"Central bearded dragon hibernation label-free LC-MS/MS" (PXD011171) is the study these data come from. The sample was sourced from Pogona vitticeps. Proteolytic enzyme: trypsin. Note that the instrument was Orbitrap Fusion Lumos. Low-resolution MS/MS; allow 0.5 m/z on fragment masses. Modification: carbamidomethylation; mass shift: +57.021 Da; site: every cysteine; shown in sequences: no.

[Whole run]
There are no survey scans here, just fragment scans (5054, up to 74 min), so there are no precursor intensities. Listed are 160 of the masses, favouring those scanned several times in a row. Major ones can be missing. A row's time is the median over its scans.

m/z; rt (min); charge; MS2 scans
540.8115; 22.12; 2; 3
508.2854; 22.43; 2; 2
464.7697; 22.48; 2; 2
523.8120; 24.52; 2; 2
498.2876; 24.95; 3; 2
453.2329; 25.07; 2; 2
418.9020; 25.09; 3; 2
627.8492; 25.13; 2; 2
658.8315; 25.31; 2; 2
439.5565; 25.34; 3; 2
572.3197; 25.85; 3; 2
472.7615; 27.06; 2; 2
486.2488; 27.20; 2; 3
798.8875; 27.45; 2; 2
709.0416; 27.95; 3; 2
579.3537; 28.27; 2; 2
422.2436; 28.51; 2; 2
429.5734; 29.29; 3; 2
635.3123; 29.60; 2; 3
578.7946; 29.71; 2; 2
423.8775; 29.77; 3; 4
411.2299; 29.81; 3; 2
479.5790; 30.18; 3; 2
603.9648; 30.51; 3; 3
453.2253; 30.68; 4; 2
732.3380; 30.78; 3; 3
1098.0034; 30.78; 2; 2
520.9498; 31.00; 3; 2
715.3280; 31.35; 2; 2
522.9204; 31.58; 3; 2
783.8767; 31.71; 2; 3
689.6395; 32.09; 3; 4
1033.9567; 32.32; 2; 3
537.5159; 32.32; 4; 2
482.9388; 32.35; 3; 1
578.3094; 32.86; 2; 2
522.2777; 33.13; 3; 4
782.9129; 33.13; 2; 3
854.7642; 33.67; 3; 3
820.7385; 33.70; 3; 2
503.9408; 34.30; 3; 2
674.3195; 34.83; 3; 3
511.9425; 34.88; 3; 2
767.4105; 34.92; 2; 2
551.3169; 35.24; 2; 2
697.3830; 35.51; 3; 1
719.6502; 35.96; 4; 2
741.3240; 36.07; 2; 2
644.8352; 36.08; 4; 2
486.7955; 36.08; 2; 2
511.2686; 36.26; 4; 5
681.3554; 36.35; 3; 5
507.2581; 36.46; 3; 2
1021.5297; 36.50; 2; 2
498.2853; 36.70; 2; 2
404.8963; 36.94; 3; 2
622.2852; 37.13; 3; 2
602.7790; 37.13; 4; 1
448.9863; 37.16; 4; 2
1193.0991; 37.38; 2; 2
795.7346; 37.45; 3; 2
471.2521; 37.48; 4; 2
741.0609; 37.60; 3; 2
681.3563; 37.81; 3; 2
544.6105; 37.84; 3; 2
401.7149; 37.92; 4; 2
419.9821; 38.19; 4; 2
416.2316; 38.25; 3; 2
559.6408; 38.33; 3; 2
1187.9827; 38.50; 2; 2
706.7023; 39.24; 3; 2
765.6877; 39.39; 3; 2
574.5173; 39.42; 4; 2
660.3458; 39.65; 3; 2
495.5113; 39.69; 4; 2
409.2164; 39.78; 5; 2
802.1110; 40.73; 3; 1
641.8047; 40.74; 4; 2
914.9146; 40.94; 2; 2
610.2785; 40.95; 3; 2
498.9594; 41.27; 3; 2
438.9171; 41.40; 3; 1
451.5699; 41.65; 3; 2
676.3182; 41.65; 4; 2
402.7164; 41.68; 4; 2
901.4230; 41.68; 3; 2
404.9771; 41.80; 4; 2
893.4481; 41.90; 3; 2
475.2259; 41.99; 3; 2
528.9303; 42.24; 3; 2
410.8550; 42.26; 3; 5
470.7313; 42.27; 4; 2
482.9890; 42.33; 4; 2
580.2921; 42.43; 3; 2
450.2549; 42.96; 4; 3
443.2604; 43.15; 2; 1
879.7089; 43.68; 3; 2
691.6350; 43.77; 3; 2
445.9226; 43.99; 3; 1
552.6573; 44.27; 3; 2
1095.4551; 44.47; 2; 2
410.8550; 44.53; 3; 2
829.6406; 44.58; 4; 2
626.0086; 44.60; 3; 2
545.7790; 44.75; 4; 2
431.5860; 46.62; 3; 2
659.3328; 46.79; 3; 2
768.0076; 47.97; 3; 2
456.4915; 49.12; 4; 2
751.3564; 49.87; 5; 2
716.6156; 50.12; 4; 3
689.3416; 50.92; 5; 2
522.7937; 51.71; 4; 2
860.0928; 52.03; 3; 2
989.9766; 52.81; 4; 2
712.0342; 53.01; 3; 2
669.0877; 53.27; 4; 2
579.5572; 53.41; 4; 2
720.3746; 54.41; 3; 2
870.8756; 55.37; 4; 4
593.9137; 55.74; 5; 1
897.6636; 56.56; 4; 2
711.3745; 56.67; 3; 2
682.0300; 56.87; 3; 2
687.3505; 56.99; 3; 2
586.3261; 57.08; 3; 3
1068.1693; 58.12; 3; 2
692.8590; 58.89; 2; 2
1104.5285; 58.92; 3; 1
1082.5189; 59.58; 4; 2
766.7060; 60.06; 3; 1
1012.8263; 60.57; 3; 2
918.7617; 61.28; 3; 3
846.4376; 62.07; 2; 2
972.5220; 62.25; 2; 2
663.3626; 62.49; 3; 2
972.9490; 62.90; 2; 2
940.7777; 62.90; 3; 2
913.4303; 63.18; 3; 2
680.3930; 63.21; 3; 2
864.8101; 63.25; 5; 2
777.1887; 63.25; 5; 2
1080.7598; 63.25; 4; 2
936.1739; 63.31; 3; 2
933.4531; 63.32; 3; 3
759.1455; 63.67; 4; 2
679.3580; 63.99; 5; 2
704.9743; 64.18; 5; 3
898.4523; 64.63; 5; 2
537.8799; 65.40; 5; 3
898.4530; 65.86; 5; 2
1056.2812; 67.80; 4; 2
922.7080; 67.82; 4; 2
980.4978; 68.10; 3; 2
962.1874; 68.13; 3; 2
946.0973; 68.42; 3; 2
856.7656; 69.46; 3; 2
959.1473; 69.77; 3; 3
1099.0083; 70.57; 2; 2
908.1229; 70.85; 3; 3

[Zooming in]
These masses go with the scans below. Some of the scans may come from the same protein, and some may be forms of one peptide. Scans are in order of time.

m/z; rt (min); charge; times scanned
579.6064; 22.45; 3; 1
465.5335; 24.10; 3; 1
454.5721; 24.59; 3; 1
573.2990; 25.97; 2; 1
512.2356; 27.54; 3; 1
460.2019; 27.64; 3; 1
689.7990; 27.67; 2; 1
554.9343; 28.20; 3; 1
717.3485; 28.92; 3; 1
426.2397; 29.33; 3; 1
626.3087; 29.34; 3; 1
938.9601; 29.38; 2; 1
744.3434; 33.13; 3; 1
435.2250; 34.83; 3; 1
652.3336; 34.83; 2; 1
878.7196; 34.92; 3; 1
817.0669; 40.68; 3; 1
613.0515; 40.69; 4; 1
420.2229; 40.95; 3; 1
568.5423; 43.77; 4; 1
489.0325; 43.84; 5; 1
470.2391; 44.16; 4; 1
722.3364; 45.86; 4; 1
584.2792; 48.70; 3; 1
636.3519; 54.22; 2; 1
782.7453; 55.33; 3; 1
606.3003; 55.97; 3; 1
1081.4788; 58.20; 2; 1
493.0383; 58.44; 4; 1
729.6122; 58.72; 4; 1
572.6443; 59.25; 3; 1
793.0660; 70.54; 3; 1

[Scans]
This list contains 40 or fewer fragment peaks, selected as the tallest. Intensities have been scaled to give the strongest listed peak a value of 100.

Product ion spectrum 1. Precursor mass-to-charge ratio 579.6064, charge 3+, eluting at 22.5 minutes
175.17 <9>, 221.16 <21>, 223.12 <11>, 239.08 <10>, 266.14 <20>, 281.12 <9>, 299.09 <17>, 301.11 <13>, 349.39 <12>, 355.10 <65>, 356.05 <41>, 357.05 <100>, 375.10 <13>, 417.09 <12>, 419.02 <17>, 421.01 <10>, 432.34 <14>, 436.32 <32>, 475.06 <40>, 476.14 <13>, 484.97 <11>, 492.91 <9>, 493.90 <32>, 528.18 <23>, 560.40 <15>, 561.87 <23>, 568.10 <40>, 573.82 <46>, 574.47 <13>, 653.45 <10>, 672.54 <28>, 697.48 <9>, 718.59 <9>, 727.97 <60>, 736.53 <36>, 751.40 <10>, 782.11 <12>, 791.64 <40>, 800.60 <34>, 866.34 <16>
Plausible peptides: {"HQQGQGDDSSHKKER": "high"}
Source protein: Dual specificity tyrosine-phosphorylation-regulated kinase 1A (DYRK1A, A0ABM5FXU6)
Identified fragments: 175.17 = y1, 432.34 = y3, 560.40 = y4, 697.48 = y5, 349.39 = y5²⁺, 436.32 = y7²⁺, 493.90 = y8²⁺, 672.54 = y12²⁺, 736.53 = y13²⁺, 800.60 = y14²⁺, 266.14 = b2, 751.40 = b7, 866.34 = b8, 653.45 = b12²⁺, 782.11 = b14²⁺, 573.82 = prec-H2O³⁺

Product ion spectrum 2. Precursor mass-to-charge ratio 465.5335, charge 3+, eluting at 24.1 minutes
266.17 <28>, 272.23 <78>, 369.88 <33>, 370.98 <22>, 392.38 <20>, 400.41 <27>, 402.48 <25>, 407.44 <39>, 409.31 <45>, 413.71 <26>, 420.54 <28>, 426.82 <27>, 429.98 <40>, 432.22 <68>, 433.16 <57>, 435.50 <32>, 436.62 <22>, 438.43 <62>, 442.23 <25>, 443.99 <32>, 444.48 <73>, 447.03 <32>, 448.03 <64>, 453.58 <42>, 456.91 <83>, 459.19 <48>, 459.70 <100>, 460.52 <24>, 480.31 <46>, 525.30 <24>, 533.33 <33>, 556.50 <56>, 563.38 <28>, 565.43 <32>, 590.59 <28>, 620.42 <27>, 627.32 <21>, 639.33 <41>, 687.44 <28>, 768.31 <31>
Plausible peptides: {"HQSDGNEM[+15.9949]AHPR": "high"}
Source protein: Signal-induced proliferation-associated 1-like protein 1 (SIPA1L1, A0A6J0TD81)
Identified fragments: 272.23 = y2, 409.31 = y3, 480.31 = y4, 627.32 = y5, 565.43 = y10²⁺, 266.17 = b2, 525.30 = b5, 639.33 = b6, 768.31 = b7, 426.82 = y7-H2O²⁺, 620.42 = y11-H2O²⁺, 459.70 = prec-H2O³⁺

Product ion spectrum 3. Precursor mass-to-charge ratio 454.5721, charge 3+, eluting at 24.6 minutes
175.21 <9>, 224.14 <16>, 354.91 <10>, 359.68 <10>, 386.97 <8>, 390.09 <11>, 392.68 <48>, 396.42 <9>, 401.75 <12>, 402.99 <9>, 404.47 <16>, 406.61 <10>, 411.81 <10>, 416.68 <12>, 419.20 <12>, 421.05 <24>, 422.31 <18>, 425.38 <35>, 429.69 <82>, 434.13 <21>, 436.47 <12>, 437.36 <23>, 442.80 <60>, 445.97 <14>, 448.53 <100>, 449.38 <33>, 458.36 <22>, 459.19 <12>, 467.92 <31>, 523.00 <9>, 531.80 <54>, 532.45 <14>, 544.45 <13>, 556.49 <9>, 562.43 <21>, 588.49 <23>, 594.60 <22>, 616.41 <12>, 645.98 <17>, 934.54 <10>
Plausible peptides: unidentified

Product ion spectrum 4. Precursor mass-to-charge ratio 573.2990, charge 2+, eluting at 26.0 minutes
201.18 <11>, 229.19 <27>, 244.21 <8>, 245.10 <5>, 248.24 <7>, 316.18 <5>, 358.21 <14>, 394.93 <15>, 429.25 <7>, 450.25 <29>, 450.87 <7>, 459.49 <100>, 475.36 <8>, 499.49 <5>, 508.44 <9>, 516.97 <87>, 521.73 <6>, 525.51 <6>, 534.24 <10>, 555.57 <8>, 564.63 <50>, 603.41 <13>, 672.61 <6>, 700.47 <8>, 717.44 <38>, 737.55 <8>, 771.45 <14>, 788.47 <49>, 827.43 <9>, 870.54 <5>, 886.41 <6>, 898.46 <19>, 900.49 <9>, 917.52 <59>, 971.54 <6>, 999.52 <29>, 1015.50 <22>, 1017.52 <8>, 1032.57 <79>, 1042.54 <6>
Plausible peptides: {"IDEANQRATK": "high"}
Source protein: Multifunctional fusion protein (SNAP25, A0A6J0UT97)
Identified fragments: 248.24 = y2, 475.36 = y4, 603.41 = y5, 717.44 = y6, 788.47 = y7, 394.93 = y7²⁺, 917.52 = y8, 459.49 = y8²⁺, 1032.57 = y9, 516.97 = y9²⁺, 229.19 = b2, 358.21 = b3, 429.25 = b4, 827.43 = b7, 898.46 = b8, 999.52 = b9, 700.47 = y6-NH3, 771.45 = y7-NH3, 900.49 = y8-NH3, 1015.50 = y9-NH3, 201.18 = a2, 870.54 = a8, 971.54 = a9, 564.63 = prec-H2O²⁺

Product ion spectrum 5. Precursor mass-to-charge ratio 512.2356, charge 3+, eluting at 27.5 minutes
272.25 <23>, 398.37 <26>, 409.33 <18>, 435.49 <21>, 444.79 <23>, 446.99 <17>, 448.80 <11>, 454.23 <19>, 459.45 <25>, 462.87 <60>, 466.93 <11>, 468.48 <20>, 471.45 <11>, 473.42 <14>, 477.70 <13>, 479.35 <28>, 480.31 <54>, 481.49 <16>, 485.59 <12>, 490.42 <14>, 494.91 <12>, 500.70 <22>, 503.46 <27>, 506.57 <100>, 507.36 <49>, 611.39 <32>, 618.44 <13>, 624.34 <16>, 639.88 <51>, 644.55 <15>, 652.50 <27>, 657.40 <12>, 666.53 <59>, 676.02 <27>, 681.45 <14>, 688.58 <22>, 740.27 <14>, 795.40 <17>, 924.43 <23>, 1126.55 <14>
Compared with scan 2, this peptide measures about 140.11 Da heavier. Recurring here: scan 2's y2, y3 and y4.
Plausible peptides: {"RHQSDGNEMAHPR": "high"}
Source protein: Signal-induced proliferation-associated 1-like protein 1 (SIPA1L1, A0A6J0TD81)
Identified fragments: 272.25 = y2, 409.33 = y3, 480.31 = y4, 611.39 = y5, 740.27 = y6, 624.34 = b5, 795.40 = b7, 398.37 = b7²⁺, 924.43 = b8, 462.87 = b8²⁺, 1126.55 = b10, 506.57 = prec-H2O³⁺, 481.49 = y4 13C

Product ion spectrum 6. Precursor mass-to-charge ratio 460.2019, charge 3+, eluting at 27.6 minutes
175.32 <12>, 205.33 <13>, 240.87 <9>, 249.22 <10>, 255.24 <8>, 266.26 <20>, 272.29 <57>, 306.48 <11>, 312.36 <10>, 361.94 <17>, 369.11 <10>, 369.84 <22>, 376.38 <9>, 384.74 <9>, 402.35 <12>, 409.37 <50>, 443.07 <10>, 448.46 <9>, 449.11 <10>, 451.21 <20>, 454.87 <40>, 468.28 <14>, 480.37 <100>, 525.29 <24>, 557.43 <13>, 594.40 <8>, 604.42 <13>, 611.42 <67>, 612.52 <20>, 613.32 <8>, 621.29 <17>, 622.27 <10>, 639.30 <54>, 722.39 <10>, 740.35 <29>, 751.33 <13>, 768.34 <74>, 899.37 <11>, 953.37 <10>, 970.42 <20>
Against scan 2, the neutral mass is about 15.99 Da lighter. Shared peaks include scan 2's b2, b5, b6, b7, y2, y3 and y4. Shifted by that mass, divided by the ion's charge: that scan's y5 to 611.42, y10²⁺ to 557.43.
Plausible peptides: {"HQSDGNEMAHPR": "high"}
Source protein: Signal-induced proliferation-associated 1-like protein 1 (SIPA1L1, A0A6J0TD81)
Identified fragments: 175.32 = y1, 272.29 = y2, 409.37 = y3, 205.33 = y3²⁺, 480.37 = y4, 240.87 = y4²⁺, 611.42 = y5, 306.48 = y5²⁺, 740.35 = y6, 557.43 = y10²⁺, 266.26 = b2, 468.28 = b4, 525.29 = b5, 639.30 = b6, 768.34 = b7, 384.74 = b7²⁺, 899.37 = b8, 970.42 = b9, 402.35 = b11³⁺, 255.24 = y2-NH3, 722.39 = y6-H2O, 361.94 = y6-H2O²⁺, 249.22 = b2-NH3, 451.21 = b4-NH3, 751.33 = b7-NH3, 621.29 = y11²⁺ or b6-H2O, 612.52 = y5 13C

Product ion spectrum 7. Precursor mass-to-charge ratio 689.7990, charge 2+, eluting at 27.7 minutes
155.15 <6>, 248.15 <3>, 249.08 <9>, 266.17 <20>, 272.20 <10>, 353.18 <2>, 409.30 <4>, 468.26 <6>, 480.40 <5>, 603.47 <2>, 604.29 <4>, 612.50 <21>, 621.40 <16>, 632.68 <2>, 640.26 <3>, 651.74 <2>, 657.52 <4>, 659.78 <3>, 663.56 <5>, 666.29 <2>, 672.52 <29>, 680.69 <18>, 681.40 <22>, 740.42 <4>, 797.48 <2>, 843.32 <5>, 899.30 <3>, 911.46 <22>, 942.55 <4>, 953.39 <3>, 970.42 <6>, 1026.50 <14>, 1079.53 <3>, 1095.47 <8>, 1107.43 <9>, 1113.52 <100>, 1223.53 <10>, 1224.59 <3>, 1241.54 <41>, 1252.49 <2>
The same neutral mass as scan 6, at another charge and at about the same time. Recurring here: scan 6's b2, b4, b8, b9, y2, y3, y4 and y6.
Plausible peptides: {"HQSDGNEMAHPR": "high"}
Source protein: Signal-induced proliferation-associated 1-like protein 1 (SIPA1L1, A0A6J0TD81)
Identified fragments: 272.20 = y2, 409.30 = y3, 480.40 = y4, 740.42 = y6, 911.46 = y8, 1026.50 = y9, 1113.52 = y10, 1241.54 = y11, 266.17 = b2, 353.18 = b3, 468.26 = b4, 899.30 = b8, 970.42 = b9, 1107.43 = b10, 1095.47 = y10-H2O, 1223.53 = y11-H2O, 612.50 = y11-H2O²⁺, 248.15 = b2-H2O, 249.08 = b2-NH3, 953.39 = b9-NH3, 1079.53 = a10, 621.40 = y11²⁺ or b6-H2O, 680.69 = prec-H2O²⁺

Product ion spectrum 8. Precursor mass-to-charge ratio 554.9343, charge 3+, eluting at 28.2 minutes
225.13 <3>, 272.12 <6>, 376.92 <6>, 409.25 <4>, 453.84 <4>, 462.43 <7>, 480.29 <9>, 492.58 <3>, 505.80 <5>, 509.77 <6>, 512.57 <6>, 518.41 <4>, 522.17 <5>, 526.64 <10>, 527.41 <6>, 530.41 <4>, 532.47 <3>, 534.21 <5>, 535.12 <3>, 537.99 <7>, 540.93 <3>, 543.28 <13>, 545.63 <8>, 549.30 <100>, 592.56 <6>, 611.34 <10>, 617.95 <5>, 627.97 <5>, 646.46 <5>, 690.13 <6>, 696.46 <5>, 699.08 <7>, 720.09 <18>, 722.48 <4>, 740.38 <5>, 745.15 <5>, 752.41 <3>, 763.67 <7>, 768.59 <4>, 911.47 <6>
Compared with scan 5, the neutral mass is about 128.10 Da heavier. Shared peaks include that scan's y2, y3, y4, y5 and y6. Moved by the same mass, divided by the ion's charge: that scan's b5 to 752.41 (b6 here), b8²⁺ to 526.64 (b9²⁺ here).
Plausible peptides: {"KRHQSDGNEMAHPR": "high"}
Source protein: Signal-induced proliferation-associated 1-like protein 1 (SIPA1L1, A0A6J0TD81)
Identified fragments: 272.12 = y2, 409.25 = y3, 480.29 = y4, 611.34 = y5, 740.38 = y6, 911.47 = y8, 752.41 = b6, 526.64 = b9²⁺, 627.97 = b11²⁺, 696.46 = b12²⁺, 549.30 = prec-H2O³⁺

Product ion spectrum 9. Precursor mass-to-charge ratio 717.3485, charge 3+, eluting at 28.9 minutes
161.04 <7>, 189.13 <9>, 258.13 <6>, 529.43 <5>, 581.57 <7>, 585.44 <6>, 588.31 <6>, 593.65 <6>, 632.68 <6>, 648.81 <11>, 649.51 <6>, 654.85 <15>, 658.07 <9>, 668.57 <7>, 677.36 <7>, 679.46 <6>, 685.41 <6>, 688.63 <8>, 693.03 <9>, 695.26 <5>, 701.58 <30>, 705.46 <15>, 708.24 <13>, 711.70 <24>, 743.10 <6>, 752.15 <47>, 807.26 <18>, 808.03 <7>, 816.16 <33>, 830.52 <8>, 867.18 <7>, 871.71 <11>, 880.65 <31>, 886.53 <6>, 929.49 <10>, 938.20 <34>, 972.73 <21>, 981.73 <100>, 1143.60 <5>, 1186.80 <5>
Plausible peptides: {"STSDEQTSQEQVNKTKSPR": "high"}
Source protein: Formin-like protein 1 isoform X1 (FMNL1, A0ABM5GRH5)
Identified fragments: 588.31 = y5, 830.52 = y7, 929.49 = y8, 529.43 = y9²⁺, 1186.80 = y10, 658.07 = y11²⁺, 701.58 = y12²⁺, 752.15 = y13²⁺, 816.16 = y14²⁺, 880.65 = y15²⁺, 938.20 = y16²⁺, 981.73 = y17²⁺, 654.85 = y17³⁺, 688.63 = y18³⁺, 189.13 = b2, 743.10 = y13-H2O²⁺, 871.71 = y15-H2O²⁺, 972.73 = y17-H2O²⁺, 258.13 = b3-H2O, 161.04 = a2, 648.81 = y11-H2O²⁺ or y17-H2O³⁺, 807.26 = y14-H2O²⁺ or y14-NH3²⁺, 711.70 = prec-H2O³⁺

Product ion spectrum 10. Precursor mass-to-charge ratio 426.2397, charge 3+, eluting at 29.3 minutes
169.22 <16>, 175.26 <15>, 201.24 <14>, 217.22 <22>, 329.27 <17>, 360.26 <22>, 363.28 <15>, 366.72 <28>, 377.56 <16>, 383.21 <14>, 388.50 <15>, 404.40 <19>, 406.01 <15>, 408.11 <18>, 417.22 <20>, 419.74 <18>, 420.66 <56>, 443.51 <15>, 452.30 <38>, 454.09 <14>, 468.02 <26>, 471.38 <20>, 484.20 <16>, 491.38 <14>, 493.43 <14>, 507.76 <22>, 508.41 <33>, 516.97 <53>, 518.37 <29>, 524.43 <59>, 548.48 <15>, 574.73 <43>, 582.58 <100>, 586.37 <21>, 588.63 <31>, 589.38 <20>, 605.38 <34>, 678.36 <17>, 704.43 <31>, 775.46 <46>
Plausible peptides: {"IMEKAVSNKTR": "high"}
Source protein: Multifunctional fusion protein (SNAP25, A0A6J0UT97)
Identified fragments: 175.26 = y1, 404.40 = y3, 518.37 = y4, 605.38 = y5, 704.43 = y6, 775.46 = y7, 388.50 = y7²⁺, 452.30 = y8²⁺, 516.97 = y9²⁺, 582.58 = y10²⁺, 217.22 = a2, 420.66 = prec-H2O³⁺

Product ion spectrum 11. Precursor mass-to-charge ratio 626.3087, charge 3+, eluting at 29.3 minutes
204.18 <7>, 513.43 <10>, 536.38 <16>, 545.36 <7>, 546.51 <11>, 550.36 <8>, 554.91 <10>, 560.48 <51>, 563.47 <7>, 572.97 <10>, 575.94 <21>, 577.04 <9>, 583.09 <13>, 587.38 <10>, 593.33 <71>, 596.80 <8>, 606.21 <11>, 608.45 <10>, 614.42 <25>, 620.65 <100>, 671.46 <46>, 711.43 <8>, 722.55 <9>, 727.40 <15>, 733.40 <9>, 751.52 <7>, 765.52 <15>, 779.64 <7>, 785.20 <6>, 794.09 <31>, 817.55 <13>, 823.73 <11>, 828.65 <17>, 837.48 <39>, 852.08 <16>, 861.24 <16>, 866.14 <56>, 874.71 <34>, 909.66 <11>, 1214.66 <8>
Plausible peptides: {"RSPASIDRQNTDTSGSGK": "high"}
Source protein: Signal-induced proliferation-associated 1-like protein 1 (SIPA1L1, A0A6J0TD81)
Identified fragments: 204.18 = y2, 536.38 = y6, 575.94 = y11²⁺, 733.40 = y14²⁺, 817.55 = y16²⁺, 545.36 = y16³⁺, 861.24 = y17²⁺, 727.40 = b7, 563.47 = b10²⁺, 671.46 = b12²⁺, 765.52 = b14²⁺, 794.09 = b15²⁺, 837.48 = b16²⁺, 866.14 = b17²⁺, 852.08 = y17-H2O²⁺, 828.65 = b16-H2O²⁺, 620.65 = prec-H2O³⁺

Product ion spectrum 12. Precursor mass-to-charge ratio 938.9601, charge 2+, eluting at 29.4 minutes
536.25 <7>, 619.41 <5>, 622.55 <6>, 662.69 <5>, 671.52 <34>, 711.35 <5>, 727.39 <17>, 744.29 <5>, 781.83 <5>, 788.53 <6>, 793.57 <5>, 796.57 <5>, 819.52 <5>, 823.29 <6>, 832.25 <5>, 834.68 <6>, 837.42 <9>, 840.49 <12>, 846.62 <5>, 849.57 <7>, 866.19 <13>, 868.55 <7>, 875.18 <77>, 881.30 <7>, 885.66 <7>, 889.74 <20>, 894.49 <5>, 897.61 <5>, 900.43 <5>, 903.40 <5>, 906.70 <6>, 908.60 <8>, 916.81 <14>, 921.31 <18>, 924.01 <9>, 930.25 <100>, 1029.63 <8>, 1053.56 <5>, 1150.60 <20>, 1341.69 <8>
The same neutral mass as scan 11, at another charge and at about the same time. The peaks in common include scan 11's b7, b12²⁺, b16²⁺, b17²⁺ and y6.
Plausible peptides: {"RSPASIDRQNTDTSGSGK": "fairly high"}
Source protein: Signal-induced proliferation-associated 1-like protein 1 (SIPA1L1, A0A6J0TD81)
Identified fragments: 536.25 = y6, 1150.60 = y11, 727.39 = b7, 1341.69 = b12, 671.52 = b12²⁺, 837.42 = b16²⁺, 866.19 = b17²⁺, 930.25 = prec-H2O²⁺

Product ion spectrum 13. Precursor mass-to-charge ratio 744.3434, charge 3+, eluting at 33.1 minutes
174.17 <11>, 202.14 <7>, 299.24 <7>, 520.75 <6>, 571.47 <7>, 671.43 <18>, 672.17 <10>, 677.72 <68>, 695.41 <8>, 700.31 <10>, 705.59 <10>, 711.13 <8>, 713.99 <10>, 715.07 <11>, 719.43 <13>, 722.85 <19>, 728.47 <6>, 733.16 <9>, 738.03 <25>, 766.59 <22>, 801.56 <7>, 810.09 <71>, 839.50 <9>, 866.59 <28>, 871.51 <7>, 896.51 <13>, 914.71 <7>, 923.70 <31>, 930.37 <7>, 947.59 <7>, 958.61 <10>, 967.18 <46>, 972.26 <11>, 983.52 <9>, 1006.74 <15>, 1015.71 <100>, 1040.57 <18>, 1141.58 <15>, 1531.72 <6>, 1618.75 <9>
Plausible peptides: {"NSPSNLSSSSETGSGGSTYRQK": "high"}
Source protein: Signal-induced proliferation-associated 1-like protein 1 (SIPA1L1, A0A6J0TD81)
Identified fragments: 695.41 = y5, 839.50 = y7, 896.51 = y8, 983.52 = y9, 1040.57 = y10, 520.75 = y10²⁺, 1141.58 = y11, 571.47 = y11²⁺, 722.85 = y14²⁺, 1531.72 = y15, 766.59 = y15²⁺, 1618.75 = y16, 810.09 = y16²⁺, 866.59 = y17²⁺, 923.70 = y18²⁺, 967.18 = y19²⁺, 1015.71 = y20²⁺, 677.72 = y20³⁺, 202.14 = b2, 299.24 = b3, 700.31 = b7, 713.99 = y14-H2O²⁺, 1006.74 = y20-H2O²⁺, 174.17 = a2

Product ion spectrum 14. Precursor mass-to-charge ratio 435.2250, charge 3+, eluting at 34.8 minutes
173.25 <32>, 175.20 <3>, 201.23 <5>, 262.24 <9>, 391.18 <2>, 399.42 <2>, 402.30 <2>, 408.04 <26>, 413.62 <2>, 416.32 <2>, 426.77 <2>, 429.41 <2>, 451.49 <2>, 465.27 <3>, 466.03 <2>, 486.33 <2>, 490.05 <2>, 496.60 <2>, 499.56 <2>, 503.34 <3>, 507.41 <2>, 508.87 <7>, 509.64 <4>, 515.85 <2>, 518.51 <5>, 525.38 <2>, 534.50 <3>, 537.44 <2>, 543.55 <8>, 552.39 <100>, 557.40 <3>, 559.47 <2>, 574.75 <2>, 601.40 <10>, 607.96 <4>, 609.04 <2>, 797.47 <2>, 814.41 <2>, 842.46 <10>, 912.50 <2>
Plausible peptides: {"SISSDGRPLESR": "high"}
Source protein: Signal-induced proliferation-associated 1-like protein 1 (SIPA1L1, A0A6J0TD81)
Identified fragments: 175.20 = y1, 262.24 = y2, 601.40 = y5, 408.04 = y7²⁺, 465.27 = y8²⁺, 508.87 = y9²⁺, 552.39 = y10²⁺, 201.23 = b2, 797.47 = y7-NH3, 912.50 = y8-NH3, 173.25 = a2

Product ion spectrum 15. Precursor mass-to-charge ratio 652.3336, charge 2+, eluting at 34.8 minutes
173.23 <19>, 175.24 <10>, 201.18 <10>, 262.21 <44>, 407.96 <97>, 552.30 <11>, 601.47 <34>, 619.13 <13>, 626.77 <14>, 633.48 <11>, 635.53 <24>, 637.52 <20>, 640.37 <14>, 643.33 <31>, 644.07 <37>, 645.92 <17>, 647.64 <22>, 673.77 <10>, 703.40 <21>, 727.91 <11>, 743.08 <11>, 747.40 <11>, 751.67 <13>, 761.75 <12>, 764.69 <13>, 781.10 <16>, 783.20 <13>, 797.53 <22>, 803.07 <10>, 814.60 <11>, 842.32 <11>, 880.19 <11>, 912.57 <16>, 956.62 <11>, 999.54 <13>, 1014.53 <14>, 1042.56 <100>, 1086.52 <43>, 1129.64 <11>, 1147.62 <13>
The same neutral mass as scan 14, at another charge and at about the same time. Shared peaks include scan 14's b2, y1, y2, y5, y7²⁺ and y10²⁺.
Plausible peptides: {"SISSDGRPLESR": "fairly high"}
Source protein: Signal-induced proliferation-associated 1-like protein 1 (SIPA1L1, A0A6J0TD81)
Identified fragments: 175.24 = y1, 262.21 = y2, 601.47 = y5, 814.60 = y7, 407.96 = y7²⁺, 552.30 = y10²⁺, 201.18 = b2, 703.40 = b7, 1042.56 = b10, 1129.64 = b11, 797.53 = y7-NH3, 912.57 = y8-NH3, 999.54 = y9-NH3, 1086.52 = y10-NH3, 173.23 = a2, 1014.53 = a10, 643.33 = prec-H2O²⁺

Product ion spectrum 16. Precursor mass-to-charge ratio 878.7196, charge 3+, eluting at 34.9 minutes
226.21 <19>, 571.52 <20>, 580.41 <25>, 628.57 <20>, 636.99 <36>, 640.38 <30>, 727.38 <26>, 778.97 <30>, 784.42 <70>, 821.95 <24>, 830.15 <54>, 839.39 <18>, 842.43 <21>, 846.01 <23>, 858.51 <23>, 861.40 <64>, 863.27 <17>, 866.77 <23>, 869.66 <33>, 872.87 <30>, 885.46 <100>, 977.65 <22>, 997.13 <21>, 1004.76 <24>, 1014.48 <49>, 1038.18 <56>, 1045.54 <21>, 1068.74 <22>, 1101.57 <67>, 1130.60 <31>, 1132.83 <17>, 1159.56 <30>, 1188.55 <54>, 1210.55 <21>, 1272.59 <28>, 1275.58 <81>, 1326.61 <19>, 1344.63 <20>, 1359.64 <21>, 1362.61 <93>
Plausible peptides: {"SQQCRNSPSNLSSSSETGSGGSTYR": "high"}
Source protein: Signal-induced proliferation-associated 1-like protein 1 (SIPA1L1, A0A6J0TD81)
Identified fragments: 640.38 = y6, 727.38 = y7, 784.42 = y8, 885.46 = y9, 1014.48 = y10, 1101.57 = y11, 1188.55 = y12, 1275.58 = y13, 1362.61 = y14, 861.40 = b7, 1045.54 = b9, 1159.56 = b10, 580.41 = b10²⁺, 1272.59 = b11, 636.99 = b11²⁺, 1359.64 = b12, 1344.63 = y14-H2O, 872.87 = prec-H2O³⁺

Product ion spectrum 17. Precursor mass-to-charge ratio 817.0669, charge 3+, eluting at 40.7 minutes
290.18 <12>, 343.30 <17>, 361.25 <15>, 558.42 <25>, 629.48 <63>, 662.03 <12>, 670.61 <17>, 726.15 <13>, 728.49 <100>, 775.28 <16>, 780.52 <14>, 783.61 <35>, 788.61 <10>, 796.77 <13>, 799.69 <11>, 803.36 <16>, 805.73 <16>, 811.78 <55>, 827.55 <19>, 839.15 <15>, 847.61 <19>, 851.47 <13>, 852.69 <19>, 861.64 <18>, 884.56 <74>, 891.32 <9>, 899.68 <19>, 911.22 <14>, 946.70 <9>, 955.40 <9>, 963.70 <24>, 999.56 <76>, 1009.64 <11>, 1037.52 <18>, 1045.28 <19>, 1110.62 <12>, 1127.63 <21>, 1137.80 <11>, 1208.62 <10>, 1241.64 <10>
Plausible peptides: {"SSDAYKKAWGNNQDGVVASQPAR": "high"}
Source protein: Multifunctional fusion protein (SNAP25, A0A6J0UT97)
Identified fragments: 343.30 = y3, 558.42 = y5, 629.48 = y6, 728.49 = y7, 827.55 = y8, 884.56 = y9, 999.56 = y10, 1127.63 = y11, 1241.64 = y12, 899.68 = y17²⁺, 963.70 = y18²⁺, 290.18 = b3, 361.25 = b4, 780.52 = b7, 851.47 = b8, 1037.52 = b9, 1208.62 = b11, 662.03 = b12²⁺, 726.15 = b13²⁺, 783.61 = b14²⁺, 861.64 = b16²⁺, 911.22 = b17²⁺, 946.70 = b18²⁺, 1110.62 = y11-NH3, 852.69 = b16-H2O²⁺, 1045.28 = y19²⁺ or b20-H2O²⁺

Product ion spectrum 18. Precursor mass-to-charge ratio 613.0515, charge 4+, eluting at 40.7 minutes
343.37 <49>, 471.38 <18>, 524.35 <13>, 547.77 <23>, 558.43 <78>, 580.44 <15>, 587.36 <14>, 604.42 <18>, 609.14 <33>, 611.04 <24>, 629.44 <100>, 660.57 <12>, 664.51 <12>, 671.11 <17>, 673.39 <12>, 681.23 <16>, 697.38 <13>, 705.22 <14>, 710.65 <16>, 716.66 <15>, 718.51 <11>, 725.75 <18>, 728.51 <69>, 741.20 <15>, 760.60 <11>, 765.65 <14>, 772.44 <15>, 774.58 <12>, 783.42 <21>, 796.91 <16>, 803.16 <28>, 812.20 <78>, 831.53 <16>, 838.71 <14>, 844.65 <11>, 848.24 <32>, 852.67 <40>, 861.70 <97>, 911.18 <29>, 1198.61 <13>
The same neutral mass as scan 17, in a different charge state and at about the same time. The peaks in common include that scan's b14²⁺, b16²⁺, b17²⁺, y3, y5, y6 and y7.
Plausible peptides: {"SSDAYKKAWGNNQDGVVASQPAR": "high"}
Source protein: Multifunctional fusion protein (SNAP25, A0A6J0UT97)
Identified fragments: 343.37 = y3, 471.38 = y4, 558.43 = y5, 629.44 = y6, 728.51 = y7, 524.35 = b5, 547.77 = b10²⁺, 783.42 = b14²⁺, 812.20 = b15²⁺, 861.70 = b16²⁺, 911.18 = b17²⁺, 660.57 = b19³⁺, 774.58 = b14-H2O²⁺, 803.16 = b15-H2O²⁺, 852.67 = b16-H2O²⁺

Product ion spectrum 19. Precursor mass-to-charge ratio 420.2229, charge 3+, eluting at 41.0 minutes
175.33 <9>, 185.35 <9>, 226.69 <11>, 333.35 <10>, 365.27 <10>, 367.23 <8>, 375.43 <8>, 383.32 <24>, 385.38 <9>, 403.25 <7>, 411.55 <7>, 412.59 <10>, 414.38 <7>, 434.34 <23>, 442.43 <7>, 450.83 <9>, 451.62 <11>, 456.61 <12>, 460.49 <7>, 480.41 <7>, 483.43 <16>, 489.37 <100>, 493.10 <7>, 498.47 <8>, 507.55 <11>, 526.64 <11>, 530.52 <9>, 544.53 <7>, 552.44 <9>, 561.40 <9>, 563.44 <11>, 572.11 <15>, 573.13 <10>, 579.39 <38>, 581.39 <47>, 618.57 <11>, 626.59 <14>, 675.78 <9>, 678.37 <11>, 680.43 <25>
Plausible peptides: {"HSASPVVFTSAR": "high"}
Source protein: Signal-induced proliferation-associated 1-like protein 1 (SIPA1L1, A0A6J0TD81)
Identified fragments: 175.33 = y1, 333.35 = y3, 434.34 = y4, 581.39 = y5, 680.43 = y6, 383.32 = b4, 480.41 = b5, 579.39 = b6, 678.37 = b7, 507.55 = b10²⁺, 365.27 = b4-H2O, 498.47 = b10-H2O²⁺, 561.40 = y11²⁺ or b6-H2O, 414.38 = prec-H2O³⁺

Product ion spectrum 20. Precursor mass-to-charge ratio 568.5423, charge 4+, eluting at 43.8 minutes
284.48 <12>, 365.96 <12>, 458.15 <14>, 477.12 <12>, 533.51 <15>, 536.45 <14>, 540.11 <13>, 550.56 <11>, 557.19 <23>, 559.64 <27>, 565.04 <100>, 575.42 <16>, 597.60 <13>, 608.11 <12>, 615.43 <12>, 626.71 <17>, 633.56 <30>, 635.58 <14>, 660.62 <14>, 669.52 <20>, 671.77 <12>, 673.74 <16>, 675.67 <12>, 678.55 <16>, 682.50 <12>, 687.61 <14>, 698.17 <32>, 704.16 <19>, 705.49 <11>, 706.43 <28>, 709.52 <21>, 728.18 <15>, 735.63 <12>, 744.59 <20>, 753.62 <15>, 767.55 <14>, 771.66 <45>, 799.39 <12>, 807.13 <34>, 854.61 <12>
Plausible peptides: {"HQKHQAFEAELHANADRIR": "high"}
Source protein: Spectrin alpha chain, non-erythrocytic 1 isoform X1 (SPTAN1, A0ABM5F608)
Identified fragments: 744.59 = y6, 533.51 = y9²⁺, 633.56 = y11²⁺, 698.17 = y12²⁺, 771.66 = y13²⁺, 807.13 = y14²⁺, 365.96 = b6²⁺, 660.62 = b11²⁺

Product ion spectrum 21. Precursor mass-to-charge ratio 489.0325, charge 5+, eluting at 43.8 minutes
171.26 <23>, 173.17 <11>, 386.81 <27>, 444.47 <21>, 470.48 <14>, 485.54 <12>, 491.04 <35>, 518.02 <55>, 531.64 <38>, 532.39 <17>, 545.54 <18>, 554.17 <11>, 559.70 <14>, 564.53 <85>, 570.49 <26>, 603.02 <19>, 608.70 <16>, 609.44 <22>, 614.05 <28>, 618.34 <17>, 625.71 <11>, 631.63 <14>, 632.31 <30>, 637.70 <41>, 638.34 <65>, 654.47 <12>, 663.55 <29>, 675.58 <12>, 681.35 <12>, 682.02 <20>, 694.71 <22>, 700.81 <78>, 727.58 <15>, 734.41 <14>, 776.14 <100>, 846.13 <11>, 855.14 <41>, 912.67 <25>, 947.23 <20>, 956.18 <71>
Plausible peptides: {"AVATGMSDGTPKVHSDDFYMRR": "high"}
Source protein: Signal-induced proliferation-associated 1-like protein 1 (SIPA1L1, A0A6J0TD81)
Identified fragments: 614.05 = y9²⁺, 663.55 = y10²⁺, 727.58 = y11²⁺, 776.14 = y12²⁺, 518.02 = y12³⁺, 855.14 = y14²⁺, 570.49 = y14³⁺, 912.67 = y15²⁺, 956.18 = y16²⁺, 637.70 = y16³⁺, 700.81 = y18³⁺, 171.26 = b2, 618.34 = b7, 846.13 = y14-H2O²⁺, 545.54 = y8²⁺ or y13-H2O³⁺, 608.70 = b13²⁺ or y15³⁺

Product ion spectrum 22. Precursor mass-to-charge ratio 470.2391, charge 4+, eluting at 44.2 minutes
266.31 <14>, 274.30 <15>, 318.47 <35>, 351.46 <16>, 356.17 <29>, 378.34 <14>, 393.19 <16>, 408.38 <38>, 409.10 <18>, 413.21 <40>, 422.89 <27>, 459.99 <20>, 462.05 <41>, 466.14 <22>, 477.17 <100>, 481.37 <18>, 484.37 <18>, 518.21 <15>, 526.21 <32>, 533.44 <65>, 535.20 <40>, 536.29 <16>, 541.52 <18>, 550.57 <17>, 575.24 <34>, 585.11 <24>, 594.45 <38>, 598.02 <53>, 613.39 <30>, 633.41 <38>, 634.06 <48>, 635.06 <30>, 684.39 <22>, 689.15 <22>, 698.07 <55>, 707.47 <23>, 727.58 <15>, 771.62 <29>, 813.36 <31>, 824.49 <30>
Compared with scan 20, the neutral mass is about 393.21 Da lighter. The peaks in common include that scan's y9²⁺, y11²⁺, y12²⁺ and y13²⁺.
Plausible peptides: {"HQAFEAELHANADRIR": "high"}
Source protein: Spectrin alpha chain, non-erythrocytic 1 isoform X1 (SPTAN1, A0ABM5F608)
Identified fragments: 408.38 = y7²⁺, 477.17 = y8²⁺, 318.47 = y8³⁺, 533.44 = y9²⁺, 356.17 = y9³⁺, 598.02 = y10²⁺, 633.41 = y11²⁺, 422.89 = y11³⁺, 698.07 = y12²⁺, 771.62 = y13²⁺, 266.31 = b2, 484.37 = b4, 684.39 = b6, 813.36 = b7, 613.39 = b5 or y5-NH3

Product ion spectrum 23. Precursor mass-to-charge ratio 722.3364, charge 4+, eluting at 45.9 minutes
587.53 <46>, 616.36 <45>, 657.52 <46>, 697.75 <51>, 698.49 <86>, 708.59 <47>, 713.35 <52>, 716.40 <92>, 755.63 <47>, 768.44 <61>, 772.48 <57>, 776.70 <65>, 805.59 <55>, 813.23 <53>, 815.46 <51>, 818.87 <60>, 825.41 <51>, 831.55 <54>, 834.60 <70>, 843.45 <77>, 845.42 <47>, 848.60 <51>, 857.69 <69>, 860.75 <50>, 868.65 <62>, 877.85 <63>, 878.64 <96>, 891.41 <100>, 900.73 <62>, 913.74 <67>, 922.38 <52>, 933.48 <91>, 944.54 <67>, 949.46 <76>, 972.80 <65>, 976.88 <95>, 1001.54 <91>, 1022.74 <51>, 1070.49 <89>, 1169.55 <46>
Plausible peptides: {"SQTERAVATGMSDGTPKVHSDDFYMR": "high"}
Source protein: Signal-induced proliferation-associated 1-like protein 1 (SIPA1L1, A0A6J0TD81)
Identified fragments: 616.36 = y4, 933.48 = y7, 1070.49 = y8, 1169.55 = y9, 834.60 = y14²⁺, 877.85 = y15²⁺, 1022.74 = y18²⁺, 772.48 = b7, 843.45 = b8, 944.54 = b9, 1001.54 = b10

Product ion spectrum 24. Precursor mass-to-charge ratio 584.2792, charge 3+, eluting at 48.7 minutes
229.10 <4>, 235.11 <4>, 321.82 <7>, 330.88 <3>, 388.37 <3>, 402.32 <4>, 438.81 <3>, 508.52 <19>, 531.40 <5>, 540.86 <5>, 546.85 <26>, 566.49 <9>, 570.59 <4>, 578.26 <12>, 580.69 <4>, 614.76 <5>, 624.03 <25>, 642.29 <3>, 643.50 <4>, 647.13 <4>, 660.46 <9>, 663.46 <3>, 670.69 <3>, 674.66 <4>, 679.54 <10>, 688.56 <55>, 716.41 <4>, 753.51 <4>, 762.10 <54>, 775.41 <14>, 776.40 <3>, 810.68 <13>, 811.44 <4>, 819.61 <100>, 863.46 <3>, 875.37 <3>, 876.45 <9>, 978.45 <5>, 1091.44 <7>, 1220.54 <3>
Plausible peptides: {"[+42.0106]-ADFEDRVTDEEKVR": "high"}
Source protein: F-actin-capping protein subunit alpha (CAPZA1, A0A6J0SIU8)
Identified fragments: 402.32 = y3, 531.40 = y4, 660.46 = y5, 330.88 = y5²⁺, 775.41 = y6, 388.37 = y6²⁺, 876.45 = y7, 566.49 = y9²⁺, 624.03 = y10²⁺, 688.56 = y11²⁺, 762.10 = y12²⁺, 508.52 = y12³⁺, 819.61 = y13²⁺, 229.10 = b2, 875.37 = b7, 1091.44 = b9, 1220.54 = b10, 642.29 = y5-H2O, 679.54 = y11-H2O²⁺, 810.68 = y13-H2O²⁺, 578.26 = prec-H2O³⁺

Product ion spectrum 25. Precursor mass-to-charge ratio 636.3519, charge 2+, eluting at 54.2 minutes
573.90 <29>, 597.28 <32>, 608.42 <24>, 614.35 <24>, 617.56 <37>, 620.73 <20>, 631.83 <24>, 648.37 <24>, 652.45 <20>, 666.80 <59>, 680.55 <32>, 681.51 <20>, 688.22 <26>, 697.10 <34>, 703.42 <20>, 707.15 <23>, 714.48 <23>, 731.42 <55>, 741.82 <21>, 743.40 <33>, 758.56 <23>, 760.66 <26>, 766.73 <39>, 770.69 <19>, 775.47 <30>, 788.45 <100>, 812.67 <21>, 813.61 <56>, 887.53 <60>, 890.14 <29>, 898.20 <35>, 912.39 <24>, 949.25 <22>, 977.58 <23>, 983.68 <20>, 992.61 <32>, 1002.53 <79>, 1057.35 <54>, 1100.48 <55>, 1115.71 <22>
Plausible peptides: {"GVIDVGNSLIER": "fairly high"}
Source protein: Spectrin alpha chain, non-erythrocytic 1 isoform X1 (SPTAN1, A0ABM5F608)
Identified fragments: 617.56 = y5, 731.42 = y6, 788.45 = y7, 887.53 = y8, 1002.53 = y9, 1115.71 = y10

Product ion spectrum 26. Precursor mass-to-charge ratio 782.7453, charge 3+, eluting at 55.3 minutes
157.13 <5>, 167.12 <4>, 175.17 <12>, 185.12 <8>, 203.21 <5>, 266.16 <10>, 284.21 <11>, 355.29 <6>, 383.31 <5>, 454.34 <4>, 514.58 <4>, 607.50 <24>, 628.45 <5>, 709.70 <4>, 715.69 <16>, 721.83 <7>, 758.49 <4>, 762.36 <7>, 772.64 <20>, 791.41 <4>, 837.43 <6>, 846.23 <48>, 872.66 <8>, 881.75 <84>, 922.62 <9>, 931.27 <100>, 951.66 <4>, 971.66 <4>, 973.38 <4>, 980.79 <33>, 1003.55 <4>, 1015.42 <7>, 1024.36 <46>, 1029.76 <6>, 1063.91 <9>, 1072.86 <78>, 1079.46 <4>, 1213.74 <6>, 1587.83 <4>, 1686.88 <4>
Plausible peptides: {"TTPSVVAFTNDGERLVGMPAKR": "high"}
Source protein: Stress-70 protein, mitochondrial (HSPA9, A0A6J0TP95)
Identified fragments: 175.17 = y1, 758.49 = y7, 514.58 = y9²⁺, 1213.74 = y11, 607.50 = y11²⁺, 721.83 = y13²⁺, 772.64 = y14²⁺, 846.23 = y15²⁺, 881.75 = y16²⁺, 931.27 = y17²⁺, 980.79 = y18²⁺, 1024.36 = y19²⁺, 1072.86 = y20²⁺, 715.69 = y20³⁺, 203.21 = b2, 157.13 = y1-H2O, 454.34 = y4-NH3, 971.66 = y18-H2O²⁺, 185.12 = b2-H2O, 284.21 = b6-H2O²⁺, 628.45 = a7, 872.66 = y16-H2O²⁺ or b17²⁺, 1063.91 = y20-H2O²⁺ or y20-NH3²⁺

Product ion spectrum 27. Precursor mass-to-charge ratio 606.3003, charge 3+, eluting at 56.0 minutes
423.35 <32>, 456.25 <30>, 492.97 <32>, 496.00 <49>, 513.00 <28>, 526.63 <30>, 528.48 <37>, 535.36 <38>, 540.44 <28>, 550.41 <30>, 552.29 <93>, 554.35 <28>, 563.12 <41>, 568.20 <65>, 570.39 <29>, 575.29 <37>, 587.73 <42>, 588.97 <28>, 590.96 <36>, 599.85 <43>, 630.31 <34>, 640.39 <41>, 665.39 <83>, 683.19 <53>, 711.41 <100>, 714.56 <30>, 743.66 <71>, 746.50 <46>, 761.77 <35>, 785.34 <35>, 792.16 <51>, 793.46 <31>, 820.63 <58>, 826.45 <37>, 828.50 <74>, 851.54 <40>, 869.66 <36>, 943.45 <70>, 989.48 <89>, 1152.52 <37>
Plausible peptides: {"GRELPSAYDYIEFTR": "high"}
Source protein: Spectrin alpha chain, non-erythrocytic 1 isoform X1 (SPTAN1, A0ABM5F608)
Identified fragments: 423.35 = y3, 552.29 = y4, 665.39 = y5, 828.50 = y6, 943.45 = y7, 456.25 = b4, 640.39 = b6, 711.41 = b7, 989.48 = b9, 1152.52 = b10

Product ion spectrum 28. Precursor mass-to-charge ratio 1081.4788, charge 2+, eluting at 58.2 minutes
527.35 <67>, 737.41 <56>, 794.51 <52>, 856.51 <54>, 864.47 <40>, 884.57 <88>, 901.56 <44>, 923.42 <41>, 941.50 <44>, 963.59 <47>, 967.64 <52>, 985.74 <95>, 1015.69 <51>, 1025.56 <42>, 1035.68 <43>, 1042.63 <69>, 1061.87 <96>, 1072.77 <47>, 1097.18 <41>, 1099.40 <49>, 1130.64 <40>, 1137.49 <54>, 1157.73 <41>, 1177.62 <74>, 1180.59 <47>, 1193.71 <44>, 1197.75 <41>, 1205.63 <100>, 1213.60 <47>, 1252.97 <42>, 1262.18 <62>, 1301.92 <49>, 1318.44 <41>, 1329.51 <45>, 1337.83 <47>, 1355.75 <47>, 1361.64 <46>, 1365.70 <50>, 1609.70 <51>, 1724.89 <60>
Plausible peptides: {"GIRAEPLFTGYCEDDNSAF": "high"}
Source protein: Beta-hexosaminidase (HEXA, A0ABM5EWX1)
Identified fragments: 1177.62 = y10, 527.35 = b5, 737.41 = b7, 884.57 = b8, 985.74 = b9, 1042.63 = b10, 1205.63 = b11, 1365.70 = b12, 1609.70 = b14, 1724.89 = b15, 1072.77 = prec-H2O²⁺

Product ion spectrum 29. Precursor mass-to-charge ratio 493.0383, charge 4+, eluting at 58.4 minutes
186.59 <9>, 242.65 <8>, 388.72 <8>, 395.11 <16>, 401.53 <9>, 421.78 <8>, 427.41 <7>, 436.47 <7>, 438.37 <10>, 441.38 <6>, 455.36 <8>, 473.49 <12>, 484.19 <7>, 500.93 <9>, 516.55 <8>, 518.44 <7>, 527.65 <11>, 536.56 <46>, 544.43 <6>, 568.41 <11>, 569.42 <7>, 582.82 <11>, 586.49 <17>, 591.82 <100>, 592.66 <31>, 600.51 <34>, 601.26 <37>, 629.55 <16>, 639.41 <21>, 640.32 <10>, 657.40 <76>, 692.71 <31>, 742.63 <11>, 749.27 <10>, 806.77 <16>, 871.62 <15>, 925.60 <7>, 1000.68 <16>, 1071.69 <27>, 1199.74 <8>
Plausible peptides: {"GQATDIAIQAEEILKLKK": "high"}
Source protein: ATP-dependent Clp protease proteolytic subunit (CLPP, A0A6J0U856)
Identified fragments: 516.55 = y4, 629.55 = y5, 742.63 = y6, 871.62 = y7, 436.47 = y7²⁺, 1000.68 = y8, 500.93 = y8²⁺, 1071.69 = y9, 536.56 = y9²⁺, 1199.74 = y10, 600.51 = y10²⁺, 438.37 = y11³⁺, 692.71 = y12²⁺, 749.27 = y13²⁺, 806.77 = y14²⁺, 586.49 = b6, 657.40 = b7, 527.65 = y9-H2O²⁺, 455.36 = b5-H2O, 568.41 = b6-H2O, 639.41 = b7-H2O

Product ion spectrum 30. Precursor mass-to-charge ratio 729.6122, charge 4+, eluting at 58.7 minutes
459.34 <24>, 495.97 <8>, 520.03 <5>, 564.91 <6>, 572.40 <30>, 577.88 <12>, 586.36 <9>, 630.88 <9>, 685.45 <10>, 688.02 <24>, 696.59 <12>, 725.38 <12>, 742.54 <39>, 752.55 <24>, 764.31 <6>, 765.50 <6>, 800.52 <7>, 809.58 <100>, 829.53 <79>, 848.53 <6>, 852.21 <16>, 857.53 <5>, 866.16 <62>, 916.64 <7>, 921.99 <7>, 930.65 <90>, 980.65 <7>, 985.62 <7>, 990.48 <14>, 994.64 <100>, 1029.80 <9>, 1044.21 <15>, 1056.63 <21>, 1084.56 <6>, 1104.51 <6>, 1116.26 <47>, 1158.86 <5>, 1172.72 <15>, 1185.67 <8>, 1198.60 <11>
Plausible peptides: {"RVTNDAREGEMDENLEQVSGIIGNLR": "high"}
Source protein: Multifunctional fusion protein (SNAP25, A0A6J0UT97)
Identified fragments: 459.34 = y4, 572.40 = y5, 685.45 = y6, 742.54 = y7, 829.53 = y8, 1056.63 = y10, 1185.67 = y11, 586.36 = b5, 564.91 = b10²⁺, 688.02 = b12²⁺, 752.55 = b13²⁺, 809.58 = b14²⁺, 866.16 = b15²⁺, 577.88 = b15³⁺, 930.65 = b16²⁺, 994.64 = b17²⁺, 1044.21 = b18²⁺, 696.59 = b18³⁺, 1116.26 = b20²⁺, 1172.72 = b21²⁺, 800.52 = b14-H2O²⁺, 985.62 = b17-H2O²⁺

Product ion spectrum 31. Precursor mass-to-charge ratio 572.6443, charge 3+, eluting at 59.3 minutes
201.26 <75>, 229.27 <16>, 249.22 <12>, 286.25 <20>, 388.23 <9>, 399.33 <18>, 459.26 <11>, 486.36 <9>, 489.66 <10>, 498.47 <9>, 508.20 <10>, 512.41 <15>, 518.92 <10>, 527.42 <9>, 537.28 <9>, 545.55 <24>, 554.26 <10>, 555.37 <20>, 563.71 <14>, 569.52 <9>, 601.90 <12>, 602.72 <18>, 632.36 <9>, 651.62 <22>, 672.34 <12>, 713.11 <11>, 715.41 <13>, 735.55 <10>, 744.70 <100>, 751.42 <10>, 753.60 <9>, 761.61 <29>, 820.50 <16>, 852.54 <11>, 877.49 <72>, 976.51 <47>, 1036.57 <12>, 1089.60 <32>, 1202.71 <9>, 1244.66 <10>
Plausible peptides: {"DIGEVILVGGMTRMPK": "high"}
Source protein: Stress-70 protein, mitochondrial (HSPA9, A0A6J0TP95)
Identified fragments: 632.36 = y5, 820.50 = y7, 877.49 = y8, 976.51 = y9, 1089.60 = y10, 545.55 = y10²⁺, 1202.71 = y11, 601.90 = y11²⁺, 651.62 = y12²⁺, 744.70 = y14²⁺, 229.27 = b2, 286.25 = b3, 735.55 = y14-H2O²⁺, 201.26 = a2, 486.36 = a5

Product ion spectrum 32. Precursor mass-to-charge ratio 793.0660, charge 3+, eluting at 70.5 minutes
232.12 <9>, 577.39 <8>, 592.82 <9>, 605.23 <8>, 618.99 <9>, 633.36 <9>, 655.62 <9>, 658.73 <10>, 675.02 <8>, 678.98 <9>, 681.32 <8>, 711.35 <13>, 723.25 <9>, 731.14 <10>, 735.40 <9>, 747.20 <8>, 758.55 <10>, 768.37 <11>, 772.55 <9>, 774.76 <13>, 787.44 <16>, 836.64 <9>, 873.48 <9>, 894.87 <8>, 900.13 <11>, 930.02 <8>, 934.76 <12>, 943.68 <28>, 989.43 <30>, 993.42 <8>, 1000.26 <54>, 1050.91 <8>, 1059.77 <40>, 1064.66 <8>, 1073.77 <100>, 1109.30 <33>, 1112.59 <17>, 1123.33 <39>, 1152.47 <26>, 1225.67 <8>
Compared with scan 27, the neutral mass is about 560.30 Da heavier. The peaks in common include scan 27's b7, b9 and b10. Shifted by that mass: scan 27's y4 to 1112.59 (y9 here), y5 to 1225.67 (y10 here).
Plausible peptides: {"GRELPSAYDYIEFTRSLFVN": "high"}
Source protein: Spectrin alpha chain, non-erythrocytic 1 isoform X1 (SPTAN1, A0ABM5F608)
Identified fragments: 232.12 = y2, 735.40 = y6, 1112.59 = y9, 1225.67 = y10, 711.35 = b7, 989.43 = b9, 1152.47 = b10, 633.36 = b11²⁺, 900.13 = b15²⁺, 943.68 = b16²⁺, 1000.26 = b17²⁺, 1073.77 = b18²⁺, 1123.33 = b19²⁺, 1064.66 = b18-H2O²⁺

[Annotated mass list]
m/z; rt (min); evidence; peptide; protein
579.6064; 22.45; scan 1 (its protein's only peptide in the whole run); HQQGQGDDSSHKKER; DYRK1A (rests on one peptide)
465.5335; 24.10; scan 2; HQSDGNEM[+15.9949]AHPR; SIPA1L1
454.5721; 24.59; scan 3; not assigned; -
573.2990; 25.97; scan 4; IDEANQRATK; SNAP25
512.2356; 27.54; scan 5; RHQSDGNEMAHPR; SIPA1L1
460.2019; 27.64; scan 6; HQSDGNEMAHPR; SIPA1L1
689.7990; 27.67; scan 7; HQSDGNEMAHPR; SIPA1L1
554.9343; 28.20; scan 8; KRHQSDGNEMAHPR; SIPA1L1
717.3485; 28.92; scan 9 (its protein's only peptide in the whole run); STSDEQTSQEQVNKTKSPR; FMNL1 (rests on one peptide)
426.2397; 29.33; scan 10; IMEKAVSNKTR; SNAP25
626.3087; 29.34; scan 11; RSPASIDRQNTDTSGSGK; SIPA1L1
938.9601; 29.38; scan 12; RSPASIDRQNTDTSGSGK; SIPA1L1
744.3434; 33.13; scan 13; NSPSNLSSSSETGSGGSTYRQK; SIPA1L1
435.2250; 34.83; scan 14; SISSDGRPLESR; SIPA1L1
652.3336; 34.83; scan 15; SISSDGRPLESR; SIPA1L1
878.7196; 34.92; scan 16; SQQCRNSPSNLSSSSETGSGGSTYR; SIPA1L1
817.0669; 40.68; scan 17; SSDAYKKAWGNNQDGVVASQPAR; SNAP25
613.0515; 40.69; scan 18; SSDAYKKAWGNNQDGVVASQPAR; SNAP25
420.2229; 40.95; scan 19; HSASPVVFTSAR; SIPA1L1
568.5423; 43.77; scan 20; HQKHQAFEAELHANADRIR; SPTAN1
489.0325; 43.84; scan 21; AVATGMSDGTPKVHSDDFYMRR; SIPA1L1
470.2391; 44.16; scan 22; HQAFEAELHANADRIR; SPTAN1
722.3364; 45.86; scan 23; SQTERAVATGMSDGTPKVHSDDFYMR; SIPA1L1
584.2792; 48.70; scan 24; [+42.0106]-ADFEDRVTDEEKVR; CAPZA1
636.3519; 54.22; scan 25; GVIDVGNSLIER; SPTAN1
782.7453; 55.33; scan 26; TTPSVVAFTNDGERLVGMPAKR; HSPA9
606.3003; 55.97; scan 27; GRELPSAYDYIEFTR; SPTAN1
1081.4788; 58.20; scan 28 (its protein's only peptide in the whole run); GIRAEPLFTGYCEDDNSAF; HEXA (rests on one peptide)
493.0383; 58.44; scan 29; GQATDIAIQAEEILKLKK; CLPP
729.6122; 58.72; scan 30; RVTNDAREGEMDENLEQVSGIIGNLR; SNAP25
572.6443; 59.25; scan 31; DIGEVILVGGMTRMPK; HSPA9
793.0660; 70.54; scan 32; GRELPSAYDYIEFTRSLFVN; SPTAN1

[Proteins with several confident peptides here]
- Scans 2, 5, 6, 7, 8, 11, 12, 13, 14, 15, 16, 19, 21 and 23: 10 peptides of Signal-induced proliferation-associated 1-like protein 1 (SIPA1L1, A0A6J0TD81). These scans cover residues 7-33, 1111-1122, 1142-1168, 1179-1196, 1407-1418 and 1480-1493 of its 1771 residues.
- Scans 4, 10, 17, 18 and 30: 4 peptides of Multifunctional fusion protein (SNAP25, A0A6J0UT97). These scans cover residues 97-119, 136-161 and 181-201 of its 206 residues.
- Scans 20, 22, 25, 27 and 32: 5 peptides of Spectrin alpha chain, non-erythrocytic 1 isoform X1 (SPTAN1, A0ABM5F608). These scans cover residues 1606-1636 and 2491-2510 of its 2510 residues.
- Scans 26 and 31: 2 peptides of Stress-70 protein, mitochondrial (HSPA9, A0A6J0TP95). These scans cover residues 80-101 and 373-388 of its 670 residues.